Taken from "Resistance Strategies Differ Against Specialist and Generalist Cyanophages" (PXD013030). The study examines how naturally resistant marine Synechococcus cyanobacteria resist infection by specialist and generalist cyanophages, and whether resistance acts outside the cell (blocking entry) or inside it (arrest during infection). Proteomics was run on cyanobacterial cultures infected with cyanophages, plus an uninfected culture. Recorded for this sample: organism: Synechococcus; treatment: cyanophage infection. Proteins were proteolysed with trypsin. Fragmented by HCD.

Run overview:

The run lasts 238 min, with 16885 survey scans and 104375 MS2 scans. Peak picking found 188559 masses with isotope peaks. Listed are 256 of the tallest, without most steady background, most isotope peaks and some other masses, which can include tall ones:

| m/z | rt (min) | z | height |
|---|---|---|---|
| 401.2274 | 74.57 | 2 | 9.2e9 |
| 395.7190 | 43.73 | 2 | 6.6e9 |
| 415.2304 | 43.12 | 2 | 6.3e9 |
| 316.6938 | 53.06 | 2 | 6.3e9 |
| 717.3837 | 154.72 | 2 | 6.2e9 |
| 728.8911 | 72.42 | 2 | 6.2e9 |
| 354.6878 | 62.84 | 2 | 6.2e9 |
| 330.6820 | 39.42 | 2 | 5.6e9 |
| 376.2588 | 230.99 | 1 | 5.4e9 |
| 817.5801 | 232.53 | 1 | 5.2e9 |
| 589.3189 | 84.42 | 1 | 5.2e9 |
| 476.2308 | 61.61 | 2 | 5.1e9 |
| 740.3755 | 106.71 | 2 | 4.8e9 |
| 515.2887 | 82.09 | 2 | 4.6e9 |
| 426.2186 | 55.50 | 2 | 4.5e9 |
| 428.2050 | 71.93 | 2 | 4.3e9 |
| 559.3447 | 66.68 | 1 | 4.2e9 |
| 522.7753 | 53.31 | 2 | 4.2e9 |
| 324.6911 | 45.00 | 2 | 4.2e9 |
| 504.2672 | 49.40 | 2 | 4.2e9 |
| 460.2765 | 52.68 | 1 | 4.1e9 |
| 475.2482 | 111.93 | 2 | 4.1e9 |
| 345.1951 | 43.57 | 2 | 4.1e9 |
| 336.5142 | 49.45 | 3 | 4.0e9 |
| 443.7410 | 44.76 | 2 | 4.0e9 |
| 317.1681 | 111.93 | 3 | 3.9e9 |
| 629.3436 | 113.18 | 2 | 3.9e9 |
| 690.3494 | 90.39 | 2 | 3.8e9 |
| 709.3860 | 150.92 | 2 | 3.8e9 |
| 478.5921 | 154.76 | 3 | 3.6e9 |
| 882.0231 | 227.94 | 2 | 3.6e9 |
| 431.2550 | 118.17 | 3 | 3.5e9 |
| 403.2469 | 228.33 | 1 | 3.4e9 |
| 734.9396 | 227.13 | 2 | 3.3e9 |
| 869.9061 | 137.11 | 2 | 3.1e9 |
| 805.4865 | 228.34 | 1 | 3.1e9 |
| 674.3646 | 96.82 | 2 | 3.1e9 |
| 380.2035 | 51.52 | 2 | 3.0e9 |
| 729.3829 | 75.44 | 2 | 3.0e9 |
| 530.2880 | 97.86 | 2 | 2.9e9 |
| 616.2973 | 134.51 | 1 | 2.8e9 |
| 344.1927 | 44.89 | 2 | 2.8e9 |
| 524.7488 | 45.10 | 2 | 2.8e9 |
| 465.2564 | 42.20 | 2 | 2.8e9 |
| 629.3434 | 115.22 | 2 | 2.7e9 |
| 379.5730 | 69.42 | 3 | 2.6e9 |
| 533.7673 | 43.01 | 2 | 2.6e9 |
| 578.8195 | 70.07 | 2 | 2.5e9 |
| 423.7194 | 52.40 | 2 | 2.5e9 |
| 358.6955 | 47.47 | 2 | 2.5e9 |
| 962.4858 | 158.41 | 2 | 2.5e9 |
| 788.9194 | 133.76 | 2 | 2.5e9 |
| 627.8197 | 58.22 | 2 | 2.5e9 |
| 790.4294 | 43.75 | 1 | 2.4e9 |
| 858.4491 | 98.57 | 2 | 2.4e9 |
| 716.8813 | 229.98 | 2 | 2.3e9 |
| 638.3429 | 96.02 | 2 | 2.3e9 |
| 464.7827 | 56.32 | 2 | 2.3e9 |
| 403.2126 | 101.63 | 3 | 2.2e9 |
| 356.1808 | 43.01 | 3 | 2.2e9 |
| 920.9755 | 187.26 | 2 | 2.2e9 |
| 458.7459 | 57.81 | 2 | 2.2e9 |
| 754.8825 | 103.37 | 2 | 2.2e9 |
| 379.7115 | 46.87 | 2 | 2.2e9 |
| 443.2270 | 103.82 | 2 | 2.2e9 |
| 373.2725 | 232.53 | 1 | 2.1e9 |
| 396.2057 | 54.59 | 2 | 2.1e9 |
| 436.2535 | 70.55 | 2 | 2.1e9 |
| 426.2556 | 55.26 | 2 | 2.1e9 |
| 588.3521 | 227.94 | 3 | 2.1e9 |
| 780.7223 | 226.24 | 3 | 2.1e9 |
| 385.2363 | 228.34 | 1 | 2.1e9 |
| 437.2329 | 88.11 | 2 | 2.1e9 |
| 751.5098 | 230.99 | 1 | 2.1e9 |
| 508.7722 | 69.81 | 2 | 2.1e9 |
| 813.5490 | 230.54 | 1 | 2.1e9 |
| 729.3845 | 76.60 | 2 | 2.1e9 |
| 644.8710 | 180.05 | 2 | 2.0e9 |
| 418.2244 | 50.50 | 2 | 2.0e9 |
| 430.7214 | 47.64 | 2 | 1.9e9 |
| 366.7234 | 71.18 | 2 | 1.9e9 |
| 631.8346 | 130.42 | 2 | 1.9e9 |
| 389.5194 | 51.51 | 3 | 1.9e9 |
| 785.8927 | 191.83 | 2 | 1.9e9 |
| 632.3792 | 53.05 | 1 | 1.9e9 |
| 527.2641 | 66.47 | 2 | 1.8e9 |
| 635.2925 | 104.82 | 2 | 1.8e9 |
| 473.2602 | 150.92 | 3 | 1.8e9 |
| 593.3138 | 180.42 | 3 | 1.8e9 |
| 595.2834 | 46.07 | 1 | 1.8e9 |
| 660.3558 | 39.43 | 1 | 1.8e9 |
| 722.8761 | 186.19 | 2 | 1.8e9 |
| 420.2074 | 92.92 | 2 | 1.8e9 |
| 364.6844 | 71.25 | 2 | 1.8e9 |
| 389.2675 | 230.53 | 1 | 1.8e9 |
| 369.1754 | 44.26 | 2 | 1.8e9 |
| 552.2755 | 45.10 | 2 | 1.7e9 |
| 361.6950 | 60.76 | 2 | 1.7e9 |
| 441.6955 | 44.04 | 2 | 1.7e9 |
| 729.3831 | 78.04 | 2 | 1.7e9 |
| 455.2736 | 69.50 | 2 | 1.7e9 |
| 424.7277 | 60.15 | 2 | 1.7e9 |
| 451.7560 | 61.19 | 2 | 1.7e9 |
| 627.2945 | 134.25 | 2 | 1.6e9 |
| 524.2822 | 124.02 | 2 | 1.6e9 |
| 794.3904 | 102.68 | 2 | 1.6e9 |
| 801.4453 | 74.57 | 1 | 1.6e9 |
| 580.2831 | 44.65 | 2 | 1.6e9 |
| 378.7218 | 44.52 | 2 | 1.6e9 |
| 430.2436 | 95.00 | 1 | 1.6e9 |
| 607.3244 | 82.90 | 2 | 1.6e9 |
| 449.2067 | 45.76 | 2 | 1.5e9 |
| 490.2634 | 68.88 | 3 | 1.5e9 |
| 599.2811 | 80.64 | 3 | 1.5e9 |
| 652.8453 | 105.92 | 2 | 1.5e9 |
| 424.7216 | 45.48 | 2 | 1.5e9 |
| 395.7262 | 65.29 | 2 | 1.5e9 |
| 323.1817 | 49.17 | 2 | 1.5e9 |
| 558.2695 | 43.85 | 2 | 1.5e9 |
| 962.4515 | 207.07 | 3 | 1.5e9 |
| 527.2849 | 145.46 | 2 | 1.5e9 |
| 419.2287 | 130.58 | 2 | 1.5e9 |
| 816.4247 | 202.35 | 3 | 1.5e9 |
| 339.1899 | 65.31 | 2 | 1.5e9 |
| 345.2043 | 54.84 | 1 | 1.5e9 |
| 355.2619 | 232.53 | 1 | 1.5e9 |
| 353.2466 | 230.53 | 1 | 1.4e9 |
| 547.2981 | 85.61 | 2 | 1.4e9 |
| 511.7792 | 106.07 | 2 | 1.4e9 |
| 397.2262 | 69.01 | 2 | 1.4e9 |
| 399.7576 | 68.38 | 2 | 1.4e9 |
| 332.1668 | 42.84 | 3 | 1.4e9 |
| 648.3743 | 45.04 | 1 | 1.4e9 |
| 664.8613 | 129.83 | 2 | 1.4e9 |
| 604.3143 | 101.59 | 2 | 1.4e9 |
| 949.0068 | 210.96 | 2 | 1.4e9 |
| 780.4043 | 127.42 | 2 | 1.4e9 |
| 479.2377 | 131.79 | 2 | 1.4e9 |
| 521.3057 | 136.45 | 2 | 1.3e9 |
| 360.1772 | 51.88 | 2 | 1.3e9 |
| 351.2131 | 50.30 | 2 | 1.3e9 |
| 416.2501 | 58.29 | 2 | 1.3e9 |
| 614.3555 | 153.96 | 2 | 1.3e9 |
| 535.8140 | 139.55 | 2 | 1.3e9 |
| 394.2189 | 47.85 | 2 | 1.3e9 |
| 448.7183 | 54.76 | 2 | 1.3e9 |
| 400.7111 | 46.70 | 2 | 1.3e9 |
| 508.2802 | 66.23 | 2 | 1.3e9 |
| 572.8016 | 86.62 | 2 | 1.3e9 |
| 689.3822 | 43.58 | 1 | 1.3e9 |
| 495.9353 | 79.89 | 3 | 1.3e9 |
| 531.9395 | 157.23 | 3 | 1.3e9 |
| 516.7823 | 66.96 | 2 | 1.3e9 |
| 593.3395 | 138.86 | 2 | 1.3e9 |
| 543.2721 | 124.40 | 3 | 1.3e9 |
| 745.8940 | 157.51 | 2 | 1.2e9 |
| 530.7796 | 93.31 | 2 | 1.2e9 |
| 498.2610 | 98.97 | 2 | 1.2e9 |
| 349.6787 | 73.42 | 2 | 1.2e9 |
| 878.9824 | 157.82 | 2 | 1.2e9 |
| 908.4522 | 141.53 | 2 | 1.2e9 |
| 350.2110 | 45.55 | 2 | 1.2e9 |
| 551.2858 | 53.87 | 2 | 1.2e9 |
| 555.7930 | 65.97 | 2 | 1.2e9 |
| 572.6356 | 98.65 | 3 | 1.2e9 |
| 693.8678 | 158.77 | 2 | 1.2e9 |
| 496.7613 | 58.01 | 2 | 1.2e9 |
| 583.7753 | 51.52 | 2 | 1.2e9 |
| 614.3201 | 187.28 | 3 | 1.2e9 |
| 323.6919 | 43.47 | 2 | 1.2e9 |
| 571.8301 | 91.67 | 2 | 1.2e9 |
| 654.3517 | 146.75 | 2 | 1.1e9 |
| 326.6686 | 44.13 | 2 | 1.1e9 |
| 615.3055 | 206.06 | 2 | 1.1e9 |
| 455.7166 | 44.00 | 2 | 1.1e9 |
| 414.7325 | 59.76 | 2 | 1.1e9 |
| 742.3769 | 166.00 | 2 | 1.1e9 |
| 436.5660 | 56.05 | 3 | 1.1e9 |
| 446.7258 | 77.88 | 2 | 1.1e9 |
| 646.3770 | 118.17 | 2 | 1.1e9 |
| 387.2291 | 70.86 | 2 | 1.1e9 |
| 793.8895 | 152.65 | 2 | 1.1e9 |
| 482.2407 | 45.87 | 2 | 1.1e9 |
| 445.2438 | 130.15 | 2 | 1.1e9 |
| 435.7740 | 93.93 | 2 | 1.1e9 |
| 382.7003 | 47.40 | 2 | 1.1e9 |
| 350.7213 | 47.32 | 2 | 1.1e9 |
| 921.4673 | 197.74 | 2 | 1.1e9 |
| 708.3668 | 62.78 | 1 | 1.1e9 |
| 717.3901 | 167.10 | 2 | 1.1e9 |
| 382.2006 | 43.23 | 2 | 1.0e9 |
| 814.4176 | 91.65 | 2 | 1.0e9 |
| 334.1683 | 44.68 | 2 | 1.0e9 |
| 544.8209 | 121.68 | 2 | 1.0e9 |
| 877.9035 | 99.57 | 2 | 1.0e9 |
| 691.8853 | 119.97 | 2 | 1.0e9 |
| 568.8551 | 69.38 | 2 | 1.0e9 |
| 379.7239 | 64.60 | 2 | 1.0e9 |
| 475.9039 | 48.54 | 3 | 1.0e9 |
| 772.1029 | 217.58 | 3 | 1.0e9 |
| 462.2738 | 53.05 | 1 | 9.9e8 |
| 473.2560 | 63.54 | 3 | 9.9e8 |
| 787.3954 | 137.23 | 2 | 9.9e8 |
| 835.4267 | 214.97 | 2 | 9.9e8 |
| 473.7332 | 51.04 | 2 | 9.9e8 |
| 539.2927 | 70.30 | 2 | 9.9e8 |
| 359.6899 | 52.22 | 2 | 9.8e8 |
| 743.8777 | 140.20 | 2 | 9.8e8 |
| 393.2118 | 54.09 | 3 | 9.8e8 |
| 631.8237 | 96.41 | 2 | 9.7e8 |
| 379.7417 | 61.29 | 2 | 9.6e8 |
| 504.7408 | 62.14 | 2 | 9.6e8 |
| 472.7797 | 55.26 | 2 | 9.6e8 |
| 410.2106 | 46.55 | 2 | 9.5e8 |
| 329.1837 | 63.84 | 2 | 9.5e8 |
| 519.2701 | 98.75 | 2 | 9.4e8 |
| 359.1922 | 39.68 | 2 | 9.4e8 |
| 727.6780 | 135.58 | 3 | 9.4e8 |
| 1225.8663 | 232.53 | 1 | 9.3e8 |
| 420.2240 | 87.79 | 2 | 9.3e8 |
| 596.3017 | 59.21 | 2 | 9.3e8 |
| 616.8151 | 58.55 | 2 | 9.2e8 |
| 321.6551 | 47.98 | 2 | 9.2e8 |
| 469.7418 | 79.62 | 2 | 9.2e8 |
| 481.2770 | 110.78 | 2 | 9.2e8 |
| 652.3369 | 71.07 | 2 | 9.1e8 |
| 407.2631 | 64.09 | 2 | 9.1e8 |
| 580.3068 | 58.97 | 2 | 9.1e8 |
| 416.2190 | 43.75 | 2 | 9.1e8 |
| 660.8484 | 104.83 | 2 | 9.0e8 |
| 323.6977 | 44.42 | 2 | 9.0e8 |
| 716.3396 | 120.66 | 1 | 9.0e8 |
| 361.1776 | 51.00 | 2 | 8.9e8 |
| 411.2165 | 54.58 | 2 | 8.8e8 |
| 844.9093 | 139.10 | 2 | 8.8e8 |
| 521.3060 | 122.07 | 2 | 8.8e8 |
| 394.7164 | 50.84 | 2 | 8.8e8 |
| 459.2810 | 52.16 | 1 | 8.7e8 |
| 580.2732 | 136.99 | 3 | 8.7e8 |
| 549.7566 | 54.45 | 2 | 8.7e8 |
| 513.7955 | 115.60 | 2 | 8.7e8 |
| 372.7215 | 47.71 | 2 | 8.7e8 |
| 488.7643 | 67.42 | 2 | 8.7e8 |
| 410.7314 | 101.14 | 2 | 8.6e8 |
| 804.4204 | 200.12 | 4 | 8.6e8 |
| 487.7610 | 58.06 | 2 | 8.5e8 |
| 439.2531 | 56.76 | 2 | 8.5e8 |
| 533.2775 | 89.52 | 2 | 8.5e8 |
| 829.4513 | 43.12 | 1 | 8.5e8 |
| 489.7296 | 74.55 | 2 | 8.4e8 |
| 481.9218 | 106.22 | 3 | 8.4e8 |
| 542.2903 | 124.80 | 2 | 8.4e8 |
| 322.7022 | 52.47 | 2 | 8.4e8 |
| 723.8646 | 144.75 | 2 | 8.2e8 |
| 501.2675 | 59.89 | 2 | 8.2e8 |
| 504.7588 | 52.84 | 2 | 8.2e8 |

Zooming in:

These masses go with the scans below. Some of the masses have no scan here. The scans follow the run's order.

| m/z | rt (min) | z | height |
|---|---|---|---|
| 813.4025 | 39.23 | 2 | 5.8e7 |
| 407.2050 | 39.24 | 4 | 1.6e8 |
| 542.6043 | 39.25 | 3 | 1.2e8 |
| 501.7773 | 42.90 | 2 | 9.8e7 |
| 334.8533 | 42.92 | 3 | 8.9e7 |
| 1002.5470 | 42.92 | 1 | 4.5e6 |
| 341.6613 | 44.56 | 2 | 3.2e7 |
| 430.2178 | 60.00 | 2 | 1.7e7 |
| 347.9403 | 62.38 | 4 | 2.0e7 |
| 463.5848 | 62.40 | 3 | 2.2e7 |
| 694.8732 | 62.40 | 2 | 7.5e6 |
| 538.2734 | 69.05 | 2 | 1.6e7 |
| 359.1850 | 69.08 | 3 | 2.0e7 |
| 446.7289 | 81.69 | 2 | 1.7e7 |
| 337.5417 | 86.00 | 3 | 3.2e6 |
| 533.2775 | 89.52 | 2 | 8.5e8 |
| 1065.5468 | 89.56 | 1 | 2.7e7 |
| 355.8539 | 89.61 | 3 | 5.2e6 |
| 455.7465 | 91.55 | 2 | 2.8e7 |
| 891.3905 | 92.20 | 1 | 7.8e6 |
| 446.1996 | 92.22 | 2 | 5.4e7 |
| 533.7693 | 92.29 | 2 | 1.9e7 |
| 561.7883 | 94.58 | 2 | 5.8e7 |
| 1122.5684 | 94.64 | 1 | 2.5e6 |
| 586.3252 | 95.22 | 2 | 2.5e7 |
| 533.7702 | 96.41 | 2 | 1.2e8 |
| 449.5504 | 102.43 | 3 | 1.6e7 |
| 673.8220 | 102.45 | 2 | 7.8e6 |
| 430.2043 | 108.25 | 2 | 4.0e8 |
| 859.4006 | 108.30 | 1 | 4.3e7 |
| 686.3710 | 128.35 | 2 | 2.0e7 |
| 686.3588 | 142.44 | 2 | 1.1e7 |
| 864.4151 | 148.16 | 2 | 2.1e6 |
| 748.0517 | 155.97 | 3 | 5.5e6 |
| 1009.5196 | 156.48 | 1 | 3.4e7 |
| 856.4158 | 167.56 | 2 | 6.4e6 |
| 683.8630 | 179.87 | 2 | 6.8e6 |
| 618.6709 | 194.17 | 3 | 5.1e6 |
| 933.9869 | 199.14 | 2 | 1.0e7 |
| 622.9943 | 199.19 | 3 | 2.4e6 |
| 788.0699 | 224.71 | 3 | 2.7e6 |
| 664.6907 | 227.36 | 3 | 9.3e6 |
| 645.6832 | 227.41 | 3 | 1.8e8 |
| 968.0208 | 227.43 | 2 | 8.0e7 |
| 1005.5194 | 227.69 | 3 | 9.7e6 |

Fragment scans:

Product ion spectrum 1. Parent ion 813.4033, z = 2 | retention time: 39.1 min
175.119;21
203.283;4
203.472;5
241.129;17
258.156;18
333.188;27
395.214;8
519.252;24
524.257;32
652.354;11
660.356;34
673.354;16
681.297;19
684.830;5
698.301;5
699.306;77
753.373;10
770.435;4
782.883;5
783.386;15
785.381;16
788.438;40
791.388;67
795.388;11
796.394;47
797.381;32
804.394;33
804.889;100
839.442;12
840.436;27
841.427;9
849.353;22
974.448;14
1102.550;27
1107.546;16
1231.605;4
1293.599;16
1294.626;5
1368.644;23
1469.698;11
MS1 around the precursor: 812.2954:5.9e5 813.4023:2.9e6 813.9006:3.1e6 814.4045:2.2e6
Best candidate: TRHEKPTQEGETGR
Confidence: high
Fragment assignments:
parent-NH3++	804.89
parent-H2O++	804.39
b4	524.26
y3	333.19
y10	1102.55
y5	519.25
y12	1368.64
y1	175.12
b2	258.16
b2-NH3	241.13
b11	1293.60
b9	1107.55
y9	974.45
b5	652.35
b3	395.21
y12++	684.83
y11	1231.61

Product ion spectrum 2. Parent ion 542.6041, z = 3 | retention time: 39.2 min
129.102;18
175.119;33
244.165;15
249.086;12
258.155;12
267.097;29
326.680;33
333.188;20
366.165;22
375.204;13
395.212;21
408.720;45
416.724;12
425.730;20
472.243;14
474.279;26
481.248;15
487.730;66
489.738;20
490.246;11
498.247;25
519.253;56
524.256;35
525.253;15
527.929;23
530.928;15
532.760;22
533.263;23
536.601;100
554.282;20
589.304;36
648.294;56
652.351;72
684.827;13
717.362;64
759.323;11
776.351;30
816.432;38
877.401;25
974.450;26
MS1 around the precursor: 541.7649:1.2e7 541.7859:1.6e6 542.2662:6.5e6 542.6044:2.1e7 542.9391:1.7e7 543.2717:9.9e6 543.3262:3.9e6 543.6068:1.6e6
Same neutral mass as scan 1, at another charge and at about the same time. Recurring here: that scan's b3, b4, b5, y1, y3, y5, y9 and y12++.
Best candidate: TRHEKPTQEGETGR
Confidence: high
Fragment assignments:
parent-H2O+++	536.60
b5	652.35
y9++	487.73
y5	519.25
y6	648.29
b4	524.26
b5++	326.68
y1	175.12
y7	776.35
y9	974.45
y8	877.40
b3	395.21
b9++	554.28
b7++	425.73
y3	333.19
b8-NH3++	481.25
b6++	375.20
y12++	684.83
b7-H2O++	416.72
b2	258.16
y7-NH3	759.32

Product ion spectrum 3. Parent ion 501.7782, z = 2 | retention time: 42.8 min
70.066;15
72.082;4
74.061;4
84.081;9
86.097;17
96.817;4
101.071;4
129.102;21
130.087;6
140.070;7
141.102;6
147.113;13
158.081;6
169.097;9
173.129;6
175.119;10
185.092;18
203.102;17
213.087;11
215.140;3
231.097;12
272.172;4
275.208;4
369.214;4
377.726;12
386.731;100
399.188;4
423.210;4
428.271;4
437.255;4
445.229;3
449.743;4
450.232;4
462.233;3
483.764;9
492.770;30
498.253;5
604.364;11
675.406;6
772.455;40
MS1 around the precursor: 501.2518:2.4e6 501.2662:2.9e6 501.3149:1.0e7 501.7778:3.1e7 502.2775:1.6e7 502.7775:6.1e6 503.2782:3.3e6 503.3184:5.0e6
Best candidate: ETPATEVKK
Confidence: high
Fragment assignments:
y7++	386.73
y7	772.46
parent-H2O++	492.77
y1-H2O	129.10
a2	203.10
imm(P)	70.07
y1	147.11
b2	231.10
y7-H2O++	377.73
y5	604.36
b2-H2O	213.09
int PA	169.10
imm(K-NH3)	84.08
y6	675.41
int PA-CO	141.10
y1-NH3	130.09
int PATEV	498.25
b4	399.19
imm(V)	72.08
y8++	437.26
imm(T)	74.06
y2	275.21

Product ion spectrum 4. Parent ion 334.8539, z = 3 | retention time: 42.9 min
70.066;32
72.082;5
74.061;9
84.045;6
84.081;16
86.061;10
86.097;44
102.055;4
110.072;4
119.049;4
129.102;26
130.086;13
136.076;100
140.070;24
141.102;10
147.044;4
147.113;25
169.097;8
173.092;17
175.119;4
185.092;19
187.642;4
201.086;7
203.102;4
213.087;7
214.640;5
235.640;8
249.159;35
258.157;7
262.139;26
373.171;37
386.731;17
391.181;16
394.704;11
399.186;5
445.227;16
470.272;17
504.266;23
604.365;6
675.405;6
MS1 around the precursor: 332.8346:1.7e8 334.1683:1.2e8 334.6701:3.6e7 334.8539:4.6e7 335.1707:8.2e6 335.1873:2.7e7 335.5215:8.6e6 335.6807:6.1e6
Same neutral mass as scan 3, in a different charge state and at about the same time. Recurring here: scan 3's b4, y1, y5, y6 and y7++.
Best candidate: ETPATEVKK
Confidence: high
Fragment assignments:
imm(P)	70.07
y1-H2O	129.10
y1	147.11
y7++	386.73
imm(K-NH3)	84.08
y1-NH3	130.09
y1++	74.06
b2-H2O	213.09
y7+++	258.16
y6	675.41
y5	604.37
imm(E-H2O)	84.05
imm(V)	72.08
b4	399.19
a2	203.10
y3++	187.64
a1	102.06

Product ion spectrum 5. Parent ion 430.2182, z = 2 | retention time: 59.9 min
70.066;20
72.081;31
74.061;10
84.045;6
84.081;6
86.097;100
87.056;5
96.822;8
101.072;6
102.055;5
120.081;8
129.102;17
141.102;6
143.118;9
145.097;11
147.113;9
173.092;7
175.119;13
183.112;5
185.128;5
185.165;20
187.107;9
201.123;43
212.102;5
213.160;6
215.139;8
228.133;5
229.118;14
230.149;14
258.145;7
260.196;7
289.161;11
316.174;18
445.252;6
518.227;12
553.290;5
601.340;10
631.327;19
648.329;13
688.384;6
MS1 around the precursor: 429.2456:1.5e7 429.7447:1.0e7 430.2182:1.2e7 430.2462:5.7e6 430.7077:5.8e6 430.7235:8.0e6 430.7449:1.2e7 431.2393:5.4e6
Best candidate: DLINDNR
Confidence: fairly high
Fragment assignments:
imm(L/I)	86.10
a2	201.12
b2	229.12
y1	175.12
y4	518.23
y2	289.16
int IN	228.13
imm(N)	87.06

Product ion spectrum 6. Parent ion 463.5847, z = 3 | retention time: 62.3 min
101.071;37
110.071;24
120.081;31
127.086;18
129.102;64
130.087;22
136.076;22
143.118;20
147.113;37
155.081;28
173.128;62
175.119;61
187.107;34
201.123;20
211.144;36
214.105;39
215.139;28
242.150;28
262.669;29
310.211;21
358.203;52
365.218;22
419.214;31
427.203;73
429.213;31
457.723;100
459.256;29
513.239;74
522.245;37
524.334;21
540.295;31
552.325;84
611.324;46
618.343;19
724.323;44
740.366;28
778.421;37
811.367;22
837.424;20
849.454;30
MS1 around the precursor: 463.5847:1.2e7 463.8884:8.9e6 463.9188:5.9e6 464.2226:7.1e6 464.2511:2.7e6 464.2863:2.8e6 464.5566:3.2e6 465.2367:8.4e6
Best candidate: ANRPLPEALHDR
Confidence: high
Fragment assignments:
b5	552.33
y3	427.20
y1	175.12
y5	611.32
y3++	214.11
b7	778.42
y7++	419.21
b8	849.45
y6	740.37
imm(H)	110.07
a5	524.33
y7	837.42

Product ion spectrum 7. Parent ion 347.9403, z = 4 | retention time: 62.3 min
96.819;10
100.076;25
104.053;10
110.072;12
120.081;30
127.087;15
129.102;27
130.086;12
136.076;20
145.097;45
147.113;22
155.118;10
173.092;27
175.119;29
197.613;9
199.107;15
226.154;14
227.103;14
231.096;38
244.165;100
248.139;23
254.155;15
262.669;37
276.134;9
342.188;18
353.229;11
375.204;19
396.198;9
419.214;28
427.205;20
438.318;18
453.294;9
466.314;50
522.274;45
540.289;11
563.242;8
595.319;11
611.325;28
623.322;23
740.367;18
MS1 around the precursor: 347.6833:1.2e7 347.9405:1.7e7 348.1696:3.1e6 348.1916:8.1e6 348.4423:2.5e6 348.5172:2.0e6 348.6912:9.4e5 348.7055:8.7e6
Same neutral mass as scan 6, in a different charge state and at about the same time. The peaks in common include that scan's y1, y3, y5, y6 and y7++.
Best candidate: ANRPLPEALHDR
Confidence: high
Fragment assignments:
y4-H2O	522.27
y1	175.12
y5	611.33
y7++	419.21
y3	427.21
y6	740.37
b3	342.19
imm(H)	110.07
y4	540.29

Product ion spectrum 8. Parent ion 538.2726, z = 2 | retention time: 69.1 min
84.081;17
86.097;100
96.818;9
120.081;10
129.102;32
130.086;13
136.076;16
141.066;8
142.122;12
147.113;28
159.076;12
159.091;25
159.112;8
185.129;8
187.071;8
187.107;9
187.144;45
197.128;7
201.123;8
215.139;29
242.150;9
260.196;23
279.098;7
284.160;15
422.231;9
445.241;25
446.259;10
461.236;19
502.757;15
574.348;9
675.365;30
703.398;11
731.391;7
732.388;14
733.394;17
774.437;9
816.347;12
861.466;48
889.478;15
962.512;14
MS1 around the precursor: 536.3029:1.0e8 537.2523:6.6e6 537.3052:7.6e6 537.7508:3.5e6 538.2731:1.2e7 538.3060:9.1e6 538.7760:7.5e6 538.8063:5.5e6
Best candidate: ADWEKGEIK
Confidence: high
Fragment assignments:
imm(L/I)	86.10
y1-H2O	129.10
y1	147.11
imm(W)	159.09
y7++	445.24
y2	260.20
imm(K-NH3)	84.08
y8++	502.76
y7	889.48
y1-NH3	130.09
b7	816.35
a2	159.08
y6	703.40
y4	446.26
y5	574.35
b2	187.07

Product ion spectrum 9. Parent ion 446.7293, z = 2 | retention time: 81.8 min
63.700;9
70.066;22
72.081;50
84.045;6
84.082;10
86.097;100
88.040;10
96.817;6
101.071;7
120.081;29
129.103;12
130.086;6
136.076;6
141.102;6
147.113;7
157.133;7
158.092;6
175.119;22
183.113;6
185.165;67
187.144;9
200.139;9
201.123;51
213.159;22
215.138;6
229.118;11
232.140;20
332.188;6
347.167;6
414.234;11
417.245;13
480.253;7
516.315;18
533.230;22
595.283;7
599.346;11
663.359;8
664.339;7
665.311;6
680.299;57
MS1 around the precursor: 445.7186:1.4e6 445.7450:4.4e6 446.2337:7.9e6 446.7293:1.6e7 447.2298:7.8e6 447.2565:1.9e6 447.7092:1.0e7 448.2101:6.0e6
Best candidate: LVFGEDGR
Confidence: high
Fragment assignments:
imm(L/I)	86.10
a2	185.17
y6	680.30
imm(V)	72.08
imm(F)	120.08
b2	213.16
y1	175.12
y5	533.23
y2	232.14
b4	417.25
imm(D)	88.04
y3	347.17
imm(E-H2O)	84.05
y1-NH3	158.09

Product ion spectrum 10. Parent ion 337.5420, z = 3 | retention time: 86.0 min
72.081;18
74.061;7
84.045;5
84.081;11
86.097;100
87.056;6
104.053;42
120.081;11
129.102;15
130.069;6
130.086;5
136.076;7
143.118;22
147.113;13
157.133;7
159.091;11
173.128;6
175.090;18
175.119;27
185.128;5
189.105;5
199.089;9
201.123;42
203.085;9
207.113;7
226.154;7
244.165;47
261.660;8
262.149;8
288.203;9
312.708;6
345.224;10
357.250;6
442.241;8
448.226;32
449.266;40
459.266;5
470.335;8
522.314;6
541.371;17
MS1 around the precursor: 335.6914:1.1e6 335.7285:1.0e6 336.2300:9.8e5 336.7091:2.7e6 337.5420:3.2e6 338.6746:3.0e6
Best candidate: LGRPDALLR
Confidence: fairly high
Fragment assignments:
imm(L/I)	86.10
y8++	449.27
y1	175.12
a2	143.12
y2	288.20

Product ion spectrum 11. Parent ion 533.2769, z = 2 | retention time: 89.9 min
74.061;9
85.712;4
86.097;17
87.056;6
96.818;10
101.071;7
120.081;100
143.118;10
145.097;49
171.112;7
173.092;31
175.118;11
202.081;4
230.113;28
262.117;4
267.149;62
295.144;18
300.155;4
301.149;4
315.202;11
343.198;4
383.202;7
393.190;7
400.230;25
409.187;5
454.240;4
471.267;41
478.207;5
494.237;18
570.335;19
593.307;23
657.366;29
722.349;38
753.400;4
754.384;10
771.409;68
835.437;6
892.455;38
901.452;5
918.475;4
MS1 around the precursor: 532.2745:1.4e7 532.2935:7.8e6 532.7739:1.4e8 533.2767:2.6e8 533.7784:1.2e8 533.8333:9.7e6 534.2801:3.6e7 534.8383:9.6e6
Best candidate: FFNSVAPQR
Confidence: high
Fragment assignments:
imm(F)	120.08
y7	771.41
a2	267.15
y4	471.27
y6	657.37
y3	400.23
y5	570.34
b2	295.14
y1	175.12
int VA-CO	143.12
y7-NH3	754.38
int VA	171.11
y3-NH3	383.20
imm(Q)	101.07
imm(N)	87.06
b4-H2O	478.21
b3	409.19
y8-NH3	901.45
int FN	262.12
y8	918.48
y4-NH3	454.24
y7-H2O	753.40
int NS	202.08
int NSV	301.15

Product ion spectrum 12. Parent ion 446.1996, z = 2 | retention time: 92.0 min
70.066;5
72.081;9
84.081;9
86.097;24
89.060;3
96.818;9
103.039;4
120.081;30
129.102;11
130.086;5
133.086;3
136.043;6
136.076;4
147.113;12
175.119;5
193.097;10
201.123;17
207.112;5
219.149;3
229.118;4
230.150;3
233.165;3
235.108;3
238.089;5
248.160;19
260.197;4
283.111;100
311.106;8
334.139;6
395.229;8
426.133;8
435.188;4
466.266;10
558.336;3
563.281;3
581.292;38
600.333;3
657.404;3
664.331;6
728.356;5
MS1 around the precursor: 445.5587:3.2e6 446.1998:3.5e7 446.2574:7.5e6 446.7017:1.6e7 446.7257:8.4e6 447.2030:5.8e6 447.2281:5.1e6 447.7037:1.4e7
Best candidate: M(diox)FDAFTK
Confidence: fairly high
Fragment assignments:
a2	283.11
y5	581.29
imm(F)	120.08
y2	248.16
y1	147.11
y1-H2O	129.10
y4	466.27
imm(K-NH3)	84.08
y3	395.23
b3	426.13
b2	311.11
a1	136.04
int FDA	334.14
y1-NH3	130.09
y6	728.36
int DAFT	435.19
y2-H2O	230.15
y5-H2O	563.28

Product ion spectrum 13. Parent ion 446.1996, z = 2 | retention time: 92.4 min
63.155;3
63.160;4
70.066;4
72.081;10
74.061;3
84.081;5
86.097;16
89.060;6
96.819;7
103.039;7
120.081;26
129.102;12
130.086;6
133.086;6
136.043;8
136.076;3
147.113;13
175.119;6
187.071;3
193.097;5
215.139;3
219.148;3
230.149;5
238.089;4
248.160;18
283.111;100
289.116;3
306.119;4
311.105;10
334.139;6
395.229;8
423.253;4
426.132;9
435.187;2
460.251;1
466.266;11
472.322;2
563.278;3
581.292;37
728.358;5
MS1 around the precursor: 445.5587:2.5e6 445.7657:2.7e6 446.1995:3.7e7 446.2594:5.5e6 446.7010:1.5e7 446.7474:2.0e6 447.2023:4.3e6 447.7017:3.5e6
The same precursor as scan 12 and at about the same time. Shared peaks include that scan's b2, b3, y1, y2, y3, y4, y5 and y6.
Best candidate: M(diox)FDAFTK
Confidence: fairly high
Fragment assignments:
a2	283.11
y5	581.29
imm(F)	120.08
y2	248.16
y1	147.11
y1-H2O	129.10
y4	466.27
b2	311.11
b3	426.13
a1	136.04
y3	395.23
int FDA	334.14
y1-NH3	130.09
y2-H2O	230.15
imm(K-NH3)	84.08
y6	728.36
y5-H2O	563.28
imm(T)	74.06
int DA	187.07
int DAFT	435.19

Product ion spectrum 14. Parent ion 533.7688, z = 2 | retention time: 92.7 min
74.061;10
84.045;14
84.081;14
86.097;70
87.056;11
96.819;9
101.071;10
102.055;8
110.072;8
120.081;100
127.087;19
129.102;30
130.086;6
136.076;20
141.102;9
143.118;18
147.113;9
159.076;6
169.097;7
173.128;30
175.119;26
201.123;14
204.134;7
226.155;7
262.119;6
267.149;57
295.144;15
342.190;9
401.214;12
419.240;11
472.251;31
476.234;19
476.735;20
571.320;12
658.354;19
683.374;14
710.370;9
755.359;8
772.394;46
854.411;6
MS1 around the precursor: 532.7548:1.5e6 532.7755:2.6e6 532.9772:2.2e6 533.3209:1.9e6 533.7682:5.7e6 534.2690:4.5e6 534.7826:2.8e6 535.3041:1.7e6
Against scan 11, the neutral mass is about 0.98 Da heavier. Shared peaks include scan 11's b2 and y1. Shifted by that mass: scan 11's y3 to 401.21, y4 to 472.25, y5 to 571.32, y6 to 658.35, y7 to 772.39.
Best candidate: FFNSVAPQ(deam)R
Confidence: high
Fragment assignments:
imm(F)	120.08
a2	267.15
y7	772.39
y4	472.25
y1	175.12
y6	658.35
b2	295.14
y5	571.32
y3	401.21
imm(N)	87.06
int AP-CO	141.10
int AP	169.10
int FN	262.12

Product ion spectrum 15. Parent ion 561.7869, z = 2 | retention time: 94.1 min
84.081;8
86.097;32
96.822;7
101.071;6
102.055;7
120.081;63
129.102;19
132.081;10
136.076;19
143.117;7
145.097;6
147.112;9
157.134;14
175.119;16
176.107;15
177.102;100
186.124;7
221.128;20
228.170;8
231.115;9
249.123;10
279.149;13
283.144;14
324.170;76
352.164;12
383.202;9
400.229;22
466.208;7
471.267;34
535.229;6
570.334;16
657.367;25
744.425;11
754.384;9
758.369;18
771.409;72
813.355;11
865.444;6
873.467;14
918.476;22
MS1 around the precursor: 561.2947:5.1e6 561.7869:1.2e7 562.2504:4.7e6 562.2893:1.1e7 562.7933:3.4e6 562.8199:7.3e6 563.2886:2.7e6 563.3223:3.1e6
Relative to scan 11, the neutral mass is about 57.02 Da heavier. Recurring here: scan 11's y1, y3, y4, y5, y6, y7 and y8. Shifted by that mass: that scan's b2 to 352.16, b3 to 466.21.
Best candidate: (cam)-FFNSVAPQR
Confidence: fairly high
Fragment assignments:
a1	177.10
a2	324.17
y7	771.41
imm(F)	120.08
y4	471.27
y6	657.37
y8	918.48
y3	400.23
y1	175.12
y5	570.33
b2	352.16
y7-NH3	754.38
y3-NH3	383.20
b3	466.21
imm(Q)	101.07
b4-H2O	535.23

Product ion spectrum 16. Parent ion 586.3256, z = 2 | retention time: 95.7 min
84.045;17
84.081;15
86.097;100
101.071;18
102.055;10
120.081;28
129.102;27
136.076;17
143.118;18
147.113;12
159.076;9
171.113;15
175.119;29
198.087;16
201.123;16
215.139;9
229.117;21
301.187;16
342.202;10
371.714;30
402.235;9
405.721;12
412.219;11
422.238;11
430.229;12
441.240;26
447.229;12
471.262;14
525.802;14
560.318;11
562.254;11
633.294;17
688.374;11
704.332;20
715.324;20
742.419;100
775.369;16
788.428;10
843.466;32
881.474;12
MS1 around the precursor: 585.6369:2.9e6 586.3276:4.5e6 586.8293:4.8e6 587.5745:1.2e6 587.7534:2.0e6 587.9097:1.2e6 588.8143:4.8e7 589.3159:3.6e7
Best candidate: GTGLTPQTLAGR
Confidence: fairly high
Fragment assignments:
imm(L/I)	86.10
y7	742.42
y8	843.47
y7++	371.71
y1	175.12
imm(Q)	101.07
int GL-CO	143.12
imm(Q-NH3)	84.05
b3-H2O	198.09
int GL	171.11
b5	430.23
y8++	422.24
b5-H2O	412.22
b2	159.08
int LT	215.14
a5	402.24

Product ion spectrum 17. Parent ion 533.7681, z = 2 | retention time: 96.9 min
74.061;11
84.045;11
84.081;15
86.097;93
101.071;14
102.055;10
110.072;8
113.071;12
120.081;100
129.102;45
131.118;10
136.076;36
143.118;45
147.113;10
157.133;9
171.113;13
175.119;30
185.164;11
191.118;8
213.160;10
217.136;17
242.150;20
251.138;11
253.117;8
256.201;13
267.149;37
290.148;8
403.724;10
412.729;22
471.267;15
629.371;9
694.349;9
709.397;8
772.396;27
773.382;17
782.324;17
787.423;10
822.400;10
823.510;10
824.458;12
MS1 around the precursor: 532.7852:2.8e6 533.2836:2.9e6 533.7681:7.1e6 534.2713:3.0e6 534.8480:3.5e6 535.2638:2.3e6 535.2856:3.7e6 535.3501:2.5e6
Best candidate: FFN(deam)SVAPQR
Confidence: low
Also possible: MLQYQIDR [very low]
Fragment assignments (top candidate):
imm(F)	120.08
a2	267.15
y1	175.12
y7	772.40
y4	471.27
imm(Q)	101.07
imm(Q-NH3)	84.05

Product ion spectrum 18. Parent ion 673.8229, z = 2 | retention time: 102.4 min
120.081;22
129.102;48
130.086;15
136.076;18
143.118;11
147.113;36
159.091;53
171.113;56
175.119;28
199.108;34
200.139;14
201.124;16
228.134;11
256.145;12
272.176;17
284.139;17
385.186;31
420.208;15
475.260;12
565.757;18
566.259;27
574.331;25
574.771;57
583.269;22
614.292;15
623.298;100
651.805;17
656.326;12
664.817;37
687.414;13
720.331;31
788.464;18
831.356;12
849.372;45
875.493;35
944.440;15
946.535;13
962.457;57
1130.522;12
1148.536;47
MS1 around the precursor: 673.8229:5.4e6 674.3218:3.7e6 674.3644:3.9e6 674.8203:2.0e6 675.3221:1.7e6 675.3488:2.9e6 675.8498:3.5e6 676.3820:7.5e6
Best candidate: TPWLEHYGTDK
Confidence: high
Fragment assignments:
y10++	623.30
y9++	574.77
y8	962.46
a2	171.11
imm(W)	159.09
y1-H2O	129.10
y9	1148.54
y7	849.37
parent-H2O++	664.82
y1	147.11
b2	199.11
b3	385.19
y6	720.33
y9-NH3++	566.26
y5	583.27
imm(Y)	136.08
int PW	284.14
y4	420.21
y1-NH3	130.09
y8-H2O	944.44
y10-H2O++	614.29
y9-H2O	1130.52
int PW-CO	256.15
y7-H2O	831.36
Likely interfering peptide: ISSNASTIVASAAR (2+, m/z 674.36): y1 175.12, b2 201.12, y5 475.26, y6 574.33, y7 687.41, y8 788.46, y9 875.49, y10 946.54

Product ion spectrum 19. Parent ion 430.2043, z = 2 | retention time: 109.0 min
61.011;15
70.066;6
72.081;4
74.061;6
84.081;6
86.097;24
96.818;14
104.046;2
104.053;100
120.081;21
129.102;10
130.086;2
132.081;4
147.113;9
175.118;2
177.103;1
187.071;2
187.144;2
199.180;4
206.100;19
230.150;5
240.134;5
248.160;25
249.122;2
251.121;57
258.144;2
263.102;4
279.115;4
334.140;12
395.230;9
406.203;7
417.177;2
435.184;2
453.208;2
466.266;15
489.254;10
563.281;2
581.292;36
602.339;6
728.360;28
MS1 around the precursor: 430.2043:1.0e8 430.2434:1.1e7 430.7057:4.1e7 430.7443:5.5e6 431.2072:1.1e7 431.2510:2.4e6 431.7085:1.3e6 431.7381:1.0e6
Against scan 12, the neutral mass is about 31.99 Da lighter. The peaks in common include scan 12's y1, y2, y3, y4, y5 and y6. Moved by the same mass: scan 12's b2 to 279.12.
Best candidate: MFDAFTK
Confidence: high
Fragment assignments:
imm(M)	104.05
a2	251.12
y5	581.29
y6	728.36
y2	248.16
imm(F)	120.08
y4	466.27
int FDA	334.14
y1-H2O	129.10
y1	147.11
y3	395.23
imm(T)	74.06
imm(K-NH3)	84.08
y2-H2O	230.15
int FD	263.10
b2	279.12
y5-H2O	563.28
y1-NH3	130.09
int DAFT	435.18
int FT	249.12
int DA	187.07

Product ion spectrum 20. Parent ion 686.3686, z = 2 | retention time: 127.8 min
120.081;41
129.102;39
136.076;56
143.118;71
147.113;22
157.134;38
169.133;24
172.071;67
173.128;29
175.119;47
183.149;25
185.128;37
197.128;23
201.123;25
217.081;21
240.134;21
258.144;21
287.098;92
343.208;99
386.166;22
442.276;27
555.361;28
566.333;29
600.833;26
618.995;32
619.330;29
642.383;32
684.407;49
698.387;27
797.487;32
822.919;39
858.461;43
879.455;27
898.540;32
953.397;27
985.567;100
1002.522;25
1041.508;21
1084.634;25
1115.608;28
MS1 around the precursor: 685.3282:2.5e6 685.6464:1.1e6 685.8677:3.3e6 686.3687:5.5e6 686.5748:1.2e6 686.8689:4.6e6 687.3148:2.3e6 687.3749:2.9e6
Best candidate: NGDVSTLELVPAR picked at isotope +1
Confidence: high
Fragment assignments:
y9	985.57
y3	343.21
b3	287.10
b2	172.07
y6	684.41
y1	175.12
y7	797.49
y8	898.54
y5	555.36
y4	442.28
y10	1084.63
int VP-CO	169.13
int VP	197.13
b4	386.17

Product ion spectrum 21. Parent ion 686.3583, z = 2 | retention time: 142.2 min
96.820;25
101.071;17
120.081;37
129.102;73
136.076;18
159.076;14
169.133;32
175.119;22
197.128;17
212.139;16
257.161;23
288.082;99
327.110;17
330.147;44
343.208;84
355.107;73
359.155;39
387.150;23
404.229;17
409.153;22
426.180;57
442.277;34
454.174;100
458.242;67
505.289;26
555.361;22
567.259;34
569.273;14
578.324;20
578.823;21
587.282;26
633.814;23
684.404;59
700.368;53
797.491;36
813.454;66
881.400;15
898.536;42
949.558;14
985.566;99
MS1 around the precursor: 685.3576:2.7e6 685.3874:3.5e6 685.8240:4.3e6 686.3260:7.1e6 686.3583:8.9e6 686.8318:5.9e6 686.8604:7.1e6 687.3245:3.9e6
Best candidate: N(deam)GDVSTLELVPAR
Confidence: fairly high
Fragment assignments:
y9	985.57
b3	288.08
y3	343.21
y6	684.40
y8	898.54
a4	359.16
y7	797.49
y4	442.28
b4	387.15
y5	555.36
y1	175.12

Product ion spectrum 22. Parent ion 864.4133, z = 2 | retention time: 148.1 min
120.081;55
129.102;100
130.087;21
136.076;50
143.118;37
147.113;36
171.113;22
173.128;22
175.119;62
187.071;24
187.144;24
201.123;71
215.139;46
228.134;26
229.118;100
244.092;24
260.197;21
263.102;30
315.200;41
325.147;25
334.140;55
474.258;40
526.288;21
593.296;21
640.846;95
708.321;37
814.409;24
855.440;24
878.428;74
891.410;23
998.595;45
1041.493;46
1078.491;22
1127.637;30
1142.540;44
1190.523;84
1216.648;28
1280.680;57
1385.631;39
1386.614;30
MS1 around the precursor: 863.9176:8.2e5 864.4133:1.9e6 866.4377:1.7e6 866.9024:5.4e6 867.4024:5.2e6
Best candidate: VELGGETYGIDAM(ox)DLK picked at isotope +1
Confidence: high
Fragment assignments:
b2	229.12
y1-H2O	129.10
y8	878.43
a2	201.12
imm(Y)	136.08
y9	1041.49
y10	1142.54
y13	1385.63
y6	708.32
y1	147.11
int LGG	228.13
int GGE	244.09
y1-NH3	130.09
y5	593.30
y2	260.20

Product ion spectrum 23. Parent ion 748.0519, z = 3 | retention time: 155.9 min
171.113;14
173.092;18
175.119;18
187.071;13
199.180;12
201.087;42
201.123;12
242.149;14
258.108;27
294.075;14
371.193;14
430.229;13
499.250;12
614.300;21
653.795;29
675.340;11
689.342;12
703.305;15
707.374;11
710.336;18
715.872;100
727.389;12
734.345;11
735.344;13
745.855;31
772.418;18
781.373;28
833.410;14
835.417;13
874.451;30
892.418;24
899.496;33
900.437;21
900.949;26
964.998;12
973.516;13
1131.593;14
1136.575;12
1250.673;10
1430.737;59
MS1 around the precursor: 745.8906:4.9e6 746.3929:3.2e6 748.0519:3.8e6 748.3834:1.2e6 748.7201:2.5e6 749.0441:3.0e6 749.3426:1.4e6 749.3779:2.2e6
Best candidate: AELGAGEALPTTGTVFLSTHNR
Confidence: high
Fragment assignments:
y13++	715.87
y13	1430.74
b2	201.09
y7	874.45
int AGE	258.11
y5	614.30
y14++	772.42
y1	175.12
a2	173.09
int LG	171.11
b4	371.19
y10	1131.59
int LGA	242.15
y8	973.52
int GE	187.07
y6	727.39
int TV	201.12
b6	499.25
y19++	965.00

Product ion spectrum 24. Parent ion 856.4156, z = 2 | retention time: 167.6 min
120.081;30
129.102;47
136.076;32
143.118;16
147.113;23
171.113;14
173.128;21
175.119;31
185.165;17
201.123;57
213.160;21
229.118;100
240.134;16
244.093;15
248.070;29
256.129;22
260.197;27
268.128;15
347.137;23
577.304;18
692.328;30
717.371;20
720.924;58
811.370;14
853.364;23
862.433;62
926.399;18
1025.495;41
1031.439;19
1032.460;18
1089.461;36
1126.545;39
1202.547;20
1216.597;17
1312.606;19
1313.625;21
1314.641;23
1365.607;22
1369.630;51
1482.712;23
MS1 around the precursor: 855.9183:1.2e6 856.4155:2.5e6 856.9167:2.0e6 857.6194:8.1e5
Best candidate: VELGGETYGIDAMDLK picked at isotope +1
Confidence: high
Fragment assignments:
b2	229.12
y8	862.43
a2	201.12
y13	1369.63
y1-H2O	129.10
y9	1025.50
y10	1126.55
imm(Y)	136.08
y6	692.33
y2	260.20
y14	1482.71
y1	147.11
y12	1312.61
y5	577.30
int LG-CO	143.12
int GGE	244.09
int LG	171.11

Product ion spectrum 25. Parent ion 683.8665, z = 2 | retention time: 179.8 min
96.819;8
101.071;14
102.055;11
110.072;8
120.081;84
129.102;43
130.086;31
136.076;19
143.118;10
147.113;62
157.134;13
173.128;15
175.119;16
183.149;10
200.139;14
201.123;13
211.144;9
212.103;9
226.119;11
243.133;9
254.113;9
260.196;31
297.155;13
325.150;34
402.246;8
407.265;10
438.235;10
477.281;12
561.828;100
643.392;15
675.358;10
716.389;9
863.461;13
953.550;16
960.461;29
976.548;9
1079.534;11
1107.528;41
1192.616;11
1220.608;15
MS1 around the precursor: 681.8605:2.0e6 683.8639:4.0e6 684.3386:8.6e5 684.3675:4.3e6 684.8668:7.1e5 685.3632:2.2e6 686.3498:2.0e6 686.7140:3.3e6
Best candidate: EDIRFPMAFIK
Confidence: medium
Fragment assignments:
y9++	561.83
imm(F)	120.08
y1	147.11
y1-H2O	129.10
b9	1107.53
y1-NH3	130.09
y2	260.20
b8	960.46
b10	1220.61
a1	102.06
a9	1079.53
a10	1192.62
y3	407.27

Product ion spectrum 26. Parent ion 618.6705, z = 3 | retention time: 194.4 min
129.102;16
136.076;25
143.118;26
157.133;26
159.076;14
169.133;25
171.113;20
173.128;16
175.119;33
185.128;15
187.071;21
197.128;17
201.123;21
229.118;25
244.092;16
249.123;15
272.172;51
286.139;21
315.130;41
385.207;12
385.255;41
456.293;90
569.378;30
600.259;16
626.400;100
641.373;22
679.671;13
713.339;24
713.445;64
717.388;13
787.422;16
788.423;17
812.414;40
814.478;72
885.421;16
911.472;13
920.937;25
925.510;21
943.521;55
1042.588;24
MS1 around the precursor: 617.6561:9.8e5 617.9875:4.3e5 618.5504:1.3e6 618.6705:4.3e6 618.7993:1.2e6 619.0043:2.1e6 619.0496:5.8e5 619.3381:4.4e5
Best candidate: ADQLDGIVVETSGLALPR
Confidence: high
Fragment assignments:
y6	626.40
y4	456.29
y8	814.48
y9	943.52
y2	272.17
b3	315.13
y3	385.26
b8	812.41
y1	175.12
y5	569.38
int GI-CO	143.12
int LA-CO	157.13
int LD	229.12
y10	1042.59
b7	713.34
int LDG	286.14
b2	187.07
int LD-CO	201.12
y9-H2O	925.51
int GI	171.11
b6	600.26
int DQ	244.09
int LA	185.13
a2	159.08
int DGIV	385.21

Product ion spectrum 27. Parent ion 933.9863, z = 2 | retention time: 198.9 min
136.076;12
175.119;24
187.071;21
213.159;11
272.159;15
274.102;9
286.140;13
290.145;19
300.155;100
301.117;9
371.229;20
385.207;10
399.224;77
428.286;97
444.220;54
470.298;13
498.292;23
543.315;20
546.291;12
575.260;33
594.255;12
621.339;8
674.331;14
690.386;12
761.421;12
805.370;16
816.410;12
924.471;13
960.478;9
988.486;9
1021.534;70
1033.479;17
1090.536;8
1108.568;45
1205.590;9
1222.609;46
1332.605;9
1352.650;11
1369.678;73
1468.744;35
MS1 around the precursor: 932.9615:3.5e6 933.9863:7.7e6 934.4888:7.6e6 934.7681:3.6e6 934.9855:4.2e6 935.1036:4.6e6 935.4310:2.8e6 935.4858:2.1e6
Best candidate: GEIVVFNSPYAFDPALK
Confidence: high
Fragment assignments:
b3	300.16
y4	428.29
b4	399.22
y12	1369.68
y9	1021.53
y11	1222.61
y10	1108.57
y13	1468.74
b5	498.29
b2	187.07
y5	543.32
a4	371.23
a3	272.16
a5	470.30
imm(Y)	136.08
int PYAFD	594.26
y7	761.42
y6	690.39
int IV	213.16
y12-NH3	1352.65
y11-NH3	1205.59

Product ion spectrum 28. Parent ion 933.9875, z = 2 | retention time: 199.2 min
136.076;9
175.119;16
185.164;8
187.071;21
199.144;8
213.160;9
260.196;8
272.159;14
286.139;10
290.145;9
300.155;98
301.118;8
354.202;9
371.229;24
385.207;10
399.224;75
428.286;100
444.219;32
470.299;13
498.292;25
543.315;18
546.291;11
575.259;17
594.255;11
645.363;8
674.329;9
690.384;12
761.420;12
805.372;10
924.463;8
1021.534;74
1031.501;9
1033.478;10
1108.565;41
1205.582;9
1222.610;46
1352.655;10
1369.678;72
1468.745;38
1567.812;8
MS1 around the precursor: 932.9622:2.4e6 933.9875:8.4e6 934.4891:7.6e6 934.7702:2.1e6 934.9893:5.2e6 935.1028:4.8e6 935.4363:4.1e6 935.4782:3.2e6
Same precursor as scan 27 and at about the same time. Shared peaks include scan 27's y5, y6, y7, y9, y10, y11, y12 and y13.
Best candidate: GEIVVFNSPYAFDPALK
Confidence: high
Fragment assignments:
y4	428.29
b3	300.16
b4	399.22
y9	1021.53
y12	1369.68
y11	1222.61
y10	1108.57
y13	1468.75
b5	498.29
a4	371.23
b2	187.07
y5	543.32
a3	272.16
a5	470.30
y7	761.42
y6	690.38
int PYAFD	594.26
y12-NH3	1352.66
y11-NH3	1205.58
imm(Y)	136.08
int IV	213.16
int VV	199.14
y14	1567.81
int IV-CO	185.16
b6	645.36
y2	260.20

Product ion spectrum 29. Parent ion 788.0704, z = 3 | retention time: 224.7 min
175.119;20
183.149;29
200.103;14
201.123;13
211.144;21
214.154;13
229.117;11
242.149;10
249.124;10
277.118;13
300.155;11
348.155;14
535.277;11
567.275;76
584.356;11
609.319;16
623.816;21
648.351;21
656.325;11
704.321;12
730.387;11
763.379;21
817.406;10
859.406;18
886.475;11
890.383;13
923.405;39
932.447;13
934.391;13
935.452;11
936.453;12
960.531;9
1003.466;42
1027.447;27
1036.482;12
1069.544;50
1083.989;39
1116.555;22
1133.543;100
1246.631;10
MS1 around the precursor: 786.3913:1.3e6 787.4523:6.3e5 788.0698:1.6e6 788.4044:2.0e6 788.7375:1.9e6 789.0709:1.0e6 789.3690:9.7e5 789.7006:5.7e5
Best candidate: FEAIDQIDAILPLC(cam)DGVM(ox)VAR
Confidence: fairly high
Fragment assignments:
y10	1133.54
y10++	567.28
y10-CH4SO	1069.54
b9	1003.47
y8	923.41
int LP-CO	183.15
b10	1116.56
y11++	623.82
y6	648.35
int LP	211.14
y7	763.38
y1	175.12
y8-CH4SO	859.41
b3	348.16
int ID-CO	201.12
int QI-CO	214.15
b2	277.12
y9	1036.48
b6	704.32
int AID	300.16
y10-CH4SO++	535.28
int ID	229.12
a2	249.12
int QI	242.15
y11	1246.63
b7	817.41

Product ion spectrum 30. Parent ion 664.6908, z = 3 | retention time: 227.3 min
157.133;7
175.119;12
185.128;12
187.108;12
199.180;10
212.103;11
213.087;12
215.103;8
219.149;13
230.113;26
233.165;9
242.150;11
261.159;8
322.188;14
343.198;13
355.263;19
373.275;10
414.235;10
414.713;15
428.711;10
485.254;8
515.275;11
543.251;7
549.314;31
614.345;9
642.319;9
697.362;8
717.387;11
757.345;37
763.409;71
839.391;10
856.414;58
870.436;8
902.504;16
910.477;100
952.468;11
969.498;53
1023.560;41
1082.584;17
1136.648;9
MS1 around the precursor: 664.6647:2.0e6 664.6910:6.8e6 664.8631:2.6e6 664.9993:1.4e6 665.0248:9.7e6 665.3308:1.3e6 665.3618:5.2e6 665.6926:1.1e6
Best candidate: DVNK(cam)QDVLLFVDNIFR
Confidence: low
Also possible: (cam)-DVNKQDVLLFVDNIFR [very low]
Fragment assignments (top candidate):
y7	910.48
y6	763.41
b7	856.41
b8	969.50
y8	1023.56
b6	757.35
y4	549.31
b9	1082.58
y2	322.19
y1	175.12
a2	187.11
b8-NH3	952.47
b7++	428.71
b7-NH3	839.39
b5	642.32
y9	1136.65
int LF-CO	233.17
b2	215.10
b8++	485.25
int LF	261.16
int NK(cam)QD	543.25

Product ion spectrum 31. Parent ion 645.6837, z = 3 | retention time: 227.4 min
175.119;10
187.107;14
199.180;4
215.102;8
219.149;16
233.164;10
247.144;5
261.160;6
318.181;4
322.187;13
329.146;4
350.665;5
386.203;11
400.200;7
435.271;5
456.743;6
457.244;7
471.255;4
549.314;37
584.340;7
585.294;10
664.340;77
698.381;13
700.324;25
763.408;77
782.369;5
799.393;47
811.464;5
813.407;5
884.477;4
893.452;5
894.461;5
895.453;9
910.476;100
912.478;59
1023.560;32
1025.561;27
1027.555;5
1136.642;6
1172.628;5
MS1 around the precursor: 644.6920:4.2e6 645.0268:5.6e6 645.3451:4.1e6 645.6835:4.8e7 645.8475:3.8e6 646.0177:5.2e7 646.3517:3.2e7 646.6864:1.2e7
Best candidate: DVNKQDVLLFVDNIFR
Confidence: high
Fragment assignments:
y7	910.48
y5	664.34
y6	763.41
b8	912.48
b7	799.39
y4	549.31
y8	1023.56
b9	1025.56
b6	700.32
int FV-CO	219.15
a2	187.11
y2	322.19
b5	585.29
y1	175.12
int LF-CO	233.16
b8-NH3	895.45
b2	215.10
b7++	400.20
b4	457.24
y9	1136.64
int LF	261.16
b8++	456.74
b7-NH3	782.37
y3	435.27
b10	1172.63
b8-H2O	894.46
int FV	247.14
y7-NH3	893.45
b6++	350.67
b3	329.15
a8	884.48
int KQDV	471.26

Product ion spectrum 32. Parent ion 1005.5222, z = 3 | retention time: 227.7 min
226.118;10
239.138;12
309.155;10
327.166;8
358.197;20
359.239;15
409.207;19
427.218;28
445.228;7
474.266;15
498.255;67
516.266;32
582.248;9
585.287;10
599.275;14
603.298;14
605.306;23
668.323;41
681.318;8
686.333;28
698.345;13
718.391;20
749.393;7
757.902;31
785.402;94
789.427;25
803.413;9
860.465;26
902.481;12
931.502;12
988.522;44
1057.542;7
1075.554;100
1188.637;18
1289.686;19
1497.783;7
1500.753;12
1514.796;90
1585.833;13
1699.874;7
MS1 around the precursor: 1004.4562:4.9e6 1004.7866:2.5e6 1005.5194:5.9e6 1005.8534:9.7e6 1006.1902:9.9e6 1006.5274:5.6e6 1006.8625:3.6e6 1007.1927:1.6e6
Best candidate: (ac)-TLTSASTVVGGLDANAPQTISGAAALMDALR
Confidence: high
Fragment assignments:
y11	1075.55
b8-H2O	785.40
y15	1514.80
b5-H2O	498.26
y10	988.52
b5	516.27
y15++	757.90
b7-H2O	686.33
b4-H2O	427.22
y8	860.47
y7	789.43
y5	605.31
y6	718.39
b3	358.20
y13	1289.69
y12	1188.64
y4	474.27
y3	359.24
b6	603.30
y16	1585.83
b2-H2O	239.14
y9	931.50
b9	902.48
b16	1500.75
b6-H2O	585.29
int PQT-H2O	309.16
int PQ	226.12
b8	803.41
int PQT	327.17
y17	1699.87
y15-NH3++	749.39
b4	445.23
y15-NH3	1497.78
y11-H2O	1057.54

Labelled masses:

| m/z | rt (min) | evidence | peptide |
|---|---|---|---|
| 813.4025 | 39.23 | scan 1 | TRHEKPTQEGETGR |
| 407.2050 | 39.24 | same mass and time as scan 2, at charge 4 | TRHEKPTQEGETGR |
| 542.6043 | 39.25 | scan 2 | TRHEKPTQEGETGR |
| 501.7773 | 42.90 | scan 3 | ETPATEVKK |
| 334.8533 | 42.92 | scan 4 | ETPATEVKK |
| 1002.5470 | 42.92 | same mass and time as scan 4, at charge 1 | ETPATEVKK |
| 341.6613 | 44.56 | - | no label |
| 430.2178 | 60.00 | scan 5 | DLINDNR |
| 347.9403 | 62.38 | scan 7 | ANRPLPEALHDR |
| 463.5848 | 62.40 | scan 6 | ANRPLPEALHDR |
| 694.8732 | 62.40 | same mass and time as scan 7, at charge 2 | ANRPLPEALHDR |
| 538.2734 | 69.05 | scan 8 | ADWEKGEIK |
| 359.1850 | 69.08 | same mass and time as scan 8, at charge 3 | ADWEKGEIK |
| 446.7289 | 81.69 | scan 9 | LVFGEDGR |
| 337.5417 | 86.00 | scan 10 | LGRPDALLR |
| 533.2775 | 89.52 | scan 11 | FFNSVAPQR |
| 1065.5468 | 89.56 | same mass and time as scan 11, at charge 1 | FFNSVAPQR |
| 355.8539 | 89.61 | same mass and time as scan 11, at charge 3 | FFNSVAPQR |
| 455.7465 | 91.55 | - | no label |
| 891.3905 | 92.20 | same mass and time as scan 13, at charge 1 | M(diox)FDAFTK |
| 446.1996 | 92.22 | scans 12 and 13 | M(diox)FDAFTK |
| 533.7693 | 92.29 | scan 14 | FFNSVAPQ(deam)R |
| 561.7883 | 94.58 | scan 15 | (cam)-FFNSVAPQR |
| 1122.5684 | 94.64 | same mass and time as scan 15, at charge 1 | (cam)-FFNSVAPQR |
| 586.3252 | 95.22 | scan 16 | GTGLTPQTLAGR |
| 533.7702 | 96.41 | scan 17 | FFN(deam)SVAPQR (only a guess) |
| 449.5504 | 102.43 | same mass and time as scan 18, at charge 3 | TPWLEHYGTDK |
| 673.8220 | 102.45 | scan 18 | TPWLEHYGTDK |
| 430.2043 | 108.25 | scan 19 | MFDAFTK |
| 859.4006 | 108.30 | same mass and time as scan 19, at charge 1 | MFDAFTK |
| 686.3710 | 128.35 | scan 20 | NGDVSTLELVPAR picked at isotope +1 |
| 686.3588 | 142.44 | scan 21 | N(deam)GDVSTLELVPAR |
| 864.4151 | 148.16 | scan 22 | VELGGETYGIDAM(ox)DLK picked at isotope +1 |
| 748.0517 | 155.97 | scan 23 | AELGAGEALPTTGTVFLSTHNR |
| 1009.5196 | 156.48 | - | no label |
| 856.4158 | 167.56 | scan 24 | VELGGETYGIDAMDLK picked at isotope +1 |
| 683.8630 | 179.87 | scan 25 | EDIRFPMAFIK (uncertain) |
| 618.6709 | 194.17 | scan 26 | ADQLDGIVVETSGLALPR |
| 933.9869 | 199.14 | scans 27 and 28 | GEIVVFNSPYAFDPALK |
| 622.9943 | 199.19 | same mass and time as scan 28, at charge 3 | GEIVVFNSPYAFDPALK |
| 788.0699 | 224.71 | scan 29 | FEAIDQIDAILPLC(cam)DGVM(ox)VAR |
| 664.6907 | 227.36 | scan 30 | DVNK(cam)QDVLLFVDNIFR (uncertain) |
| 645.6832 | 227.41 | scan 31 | DVNKQDVLLFVDNIFR |
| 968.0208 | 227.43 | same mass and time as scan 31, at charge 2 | DVNKQDVLLFVDNIFR |
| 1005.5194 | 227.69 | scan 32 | (ac)-TLTSASTVVGGLDANAPQTISGAAALMDALR |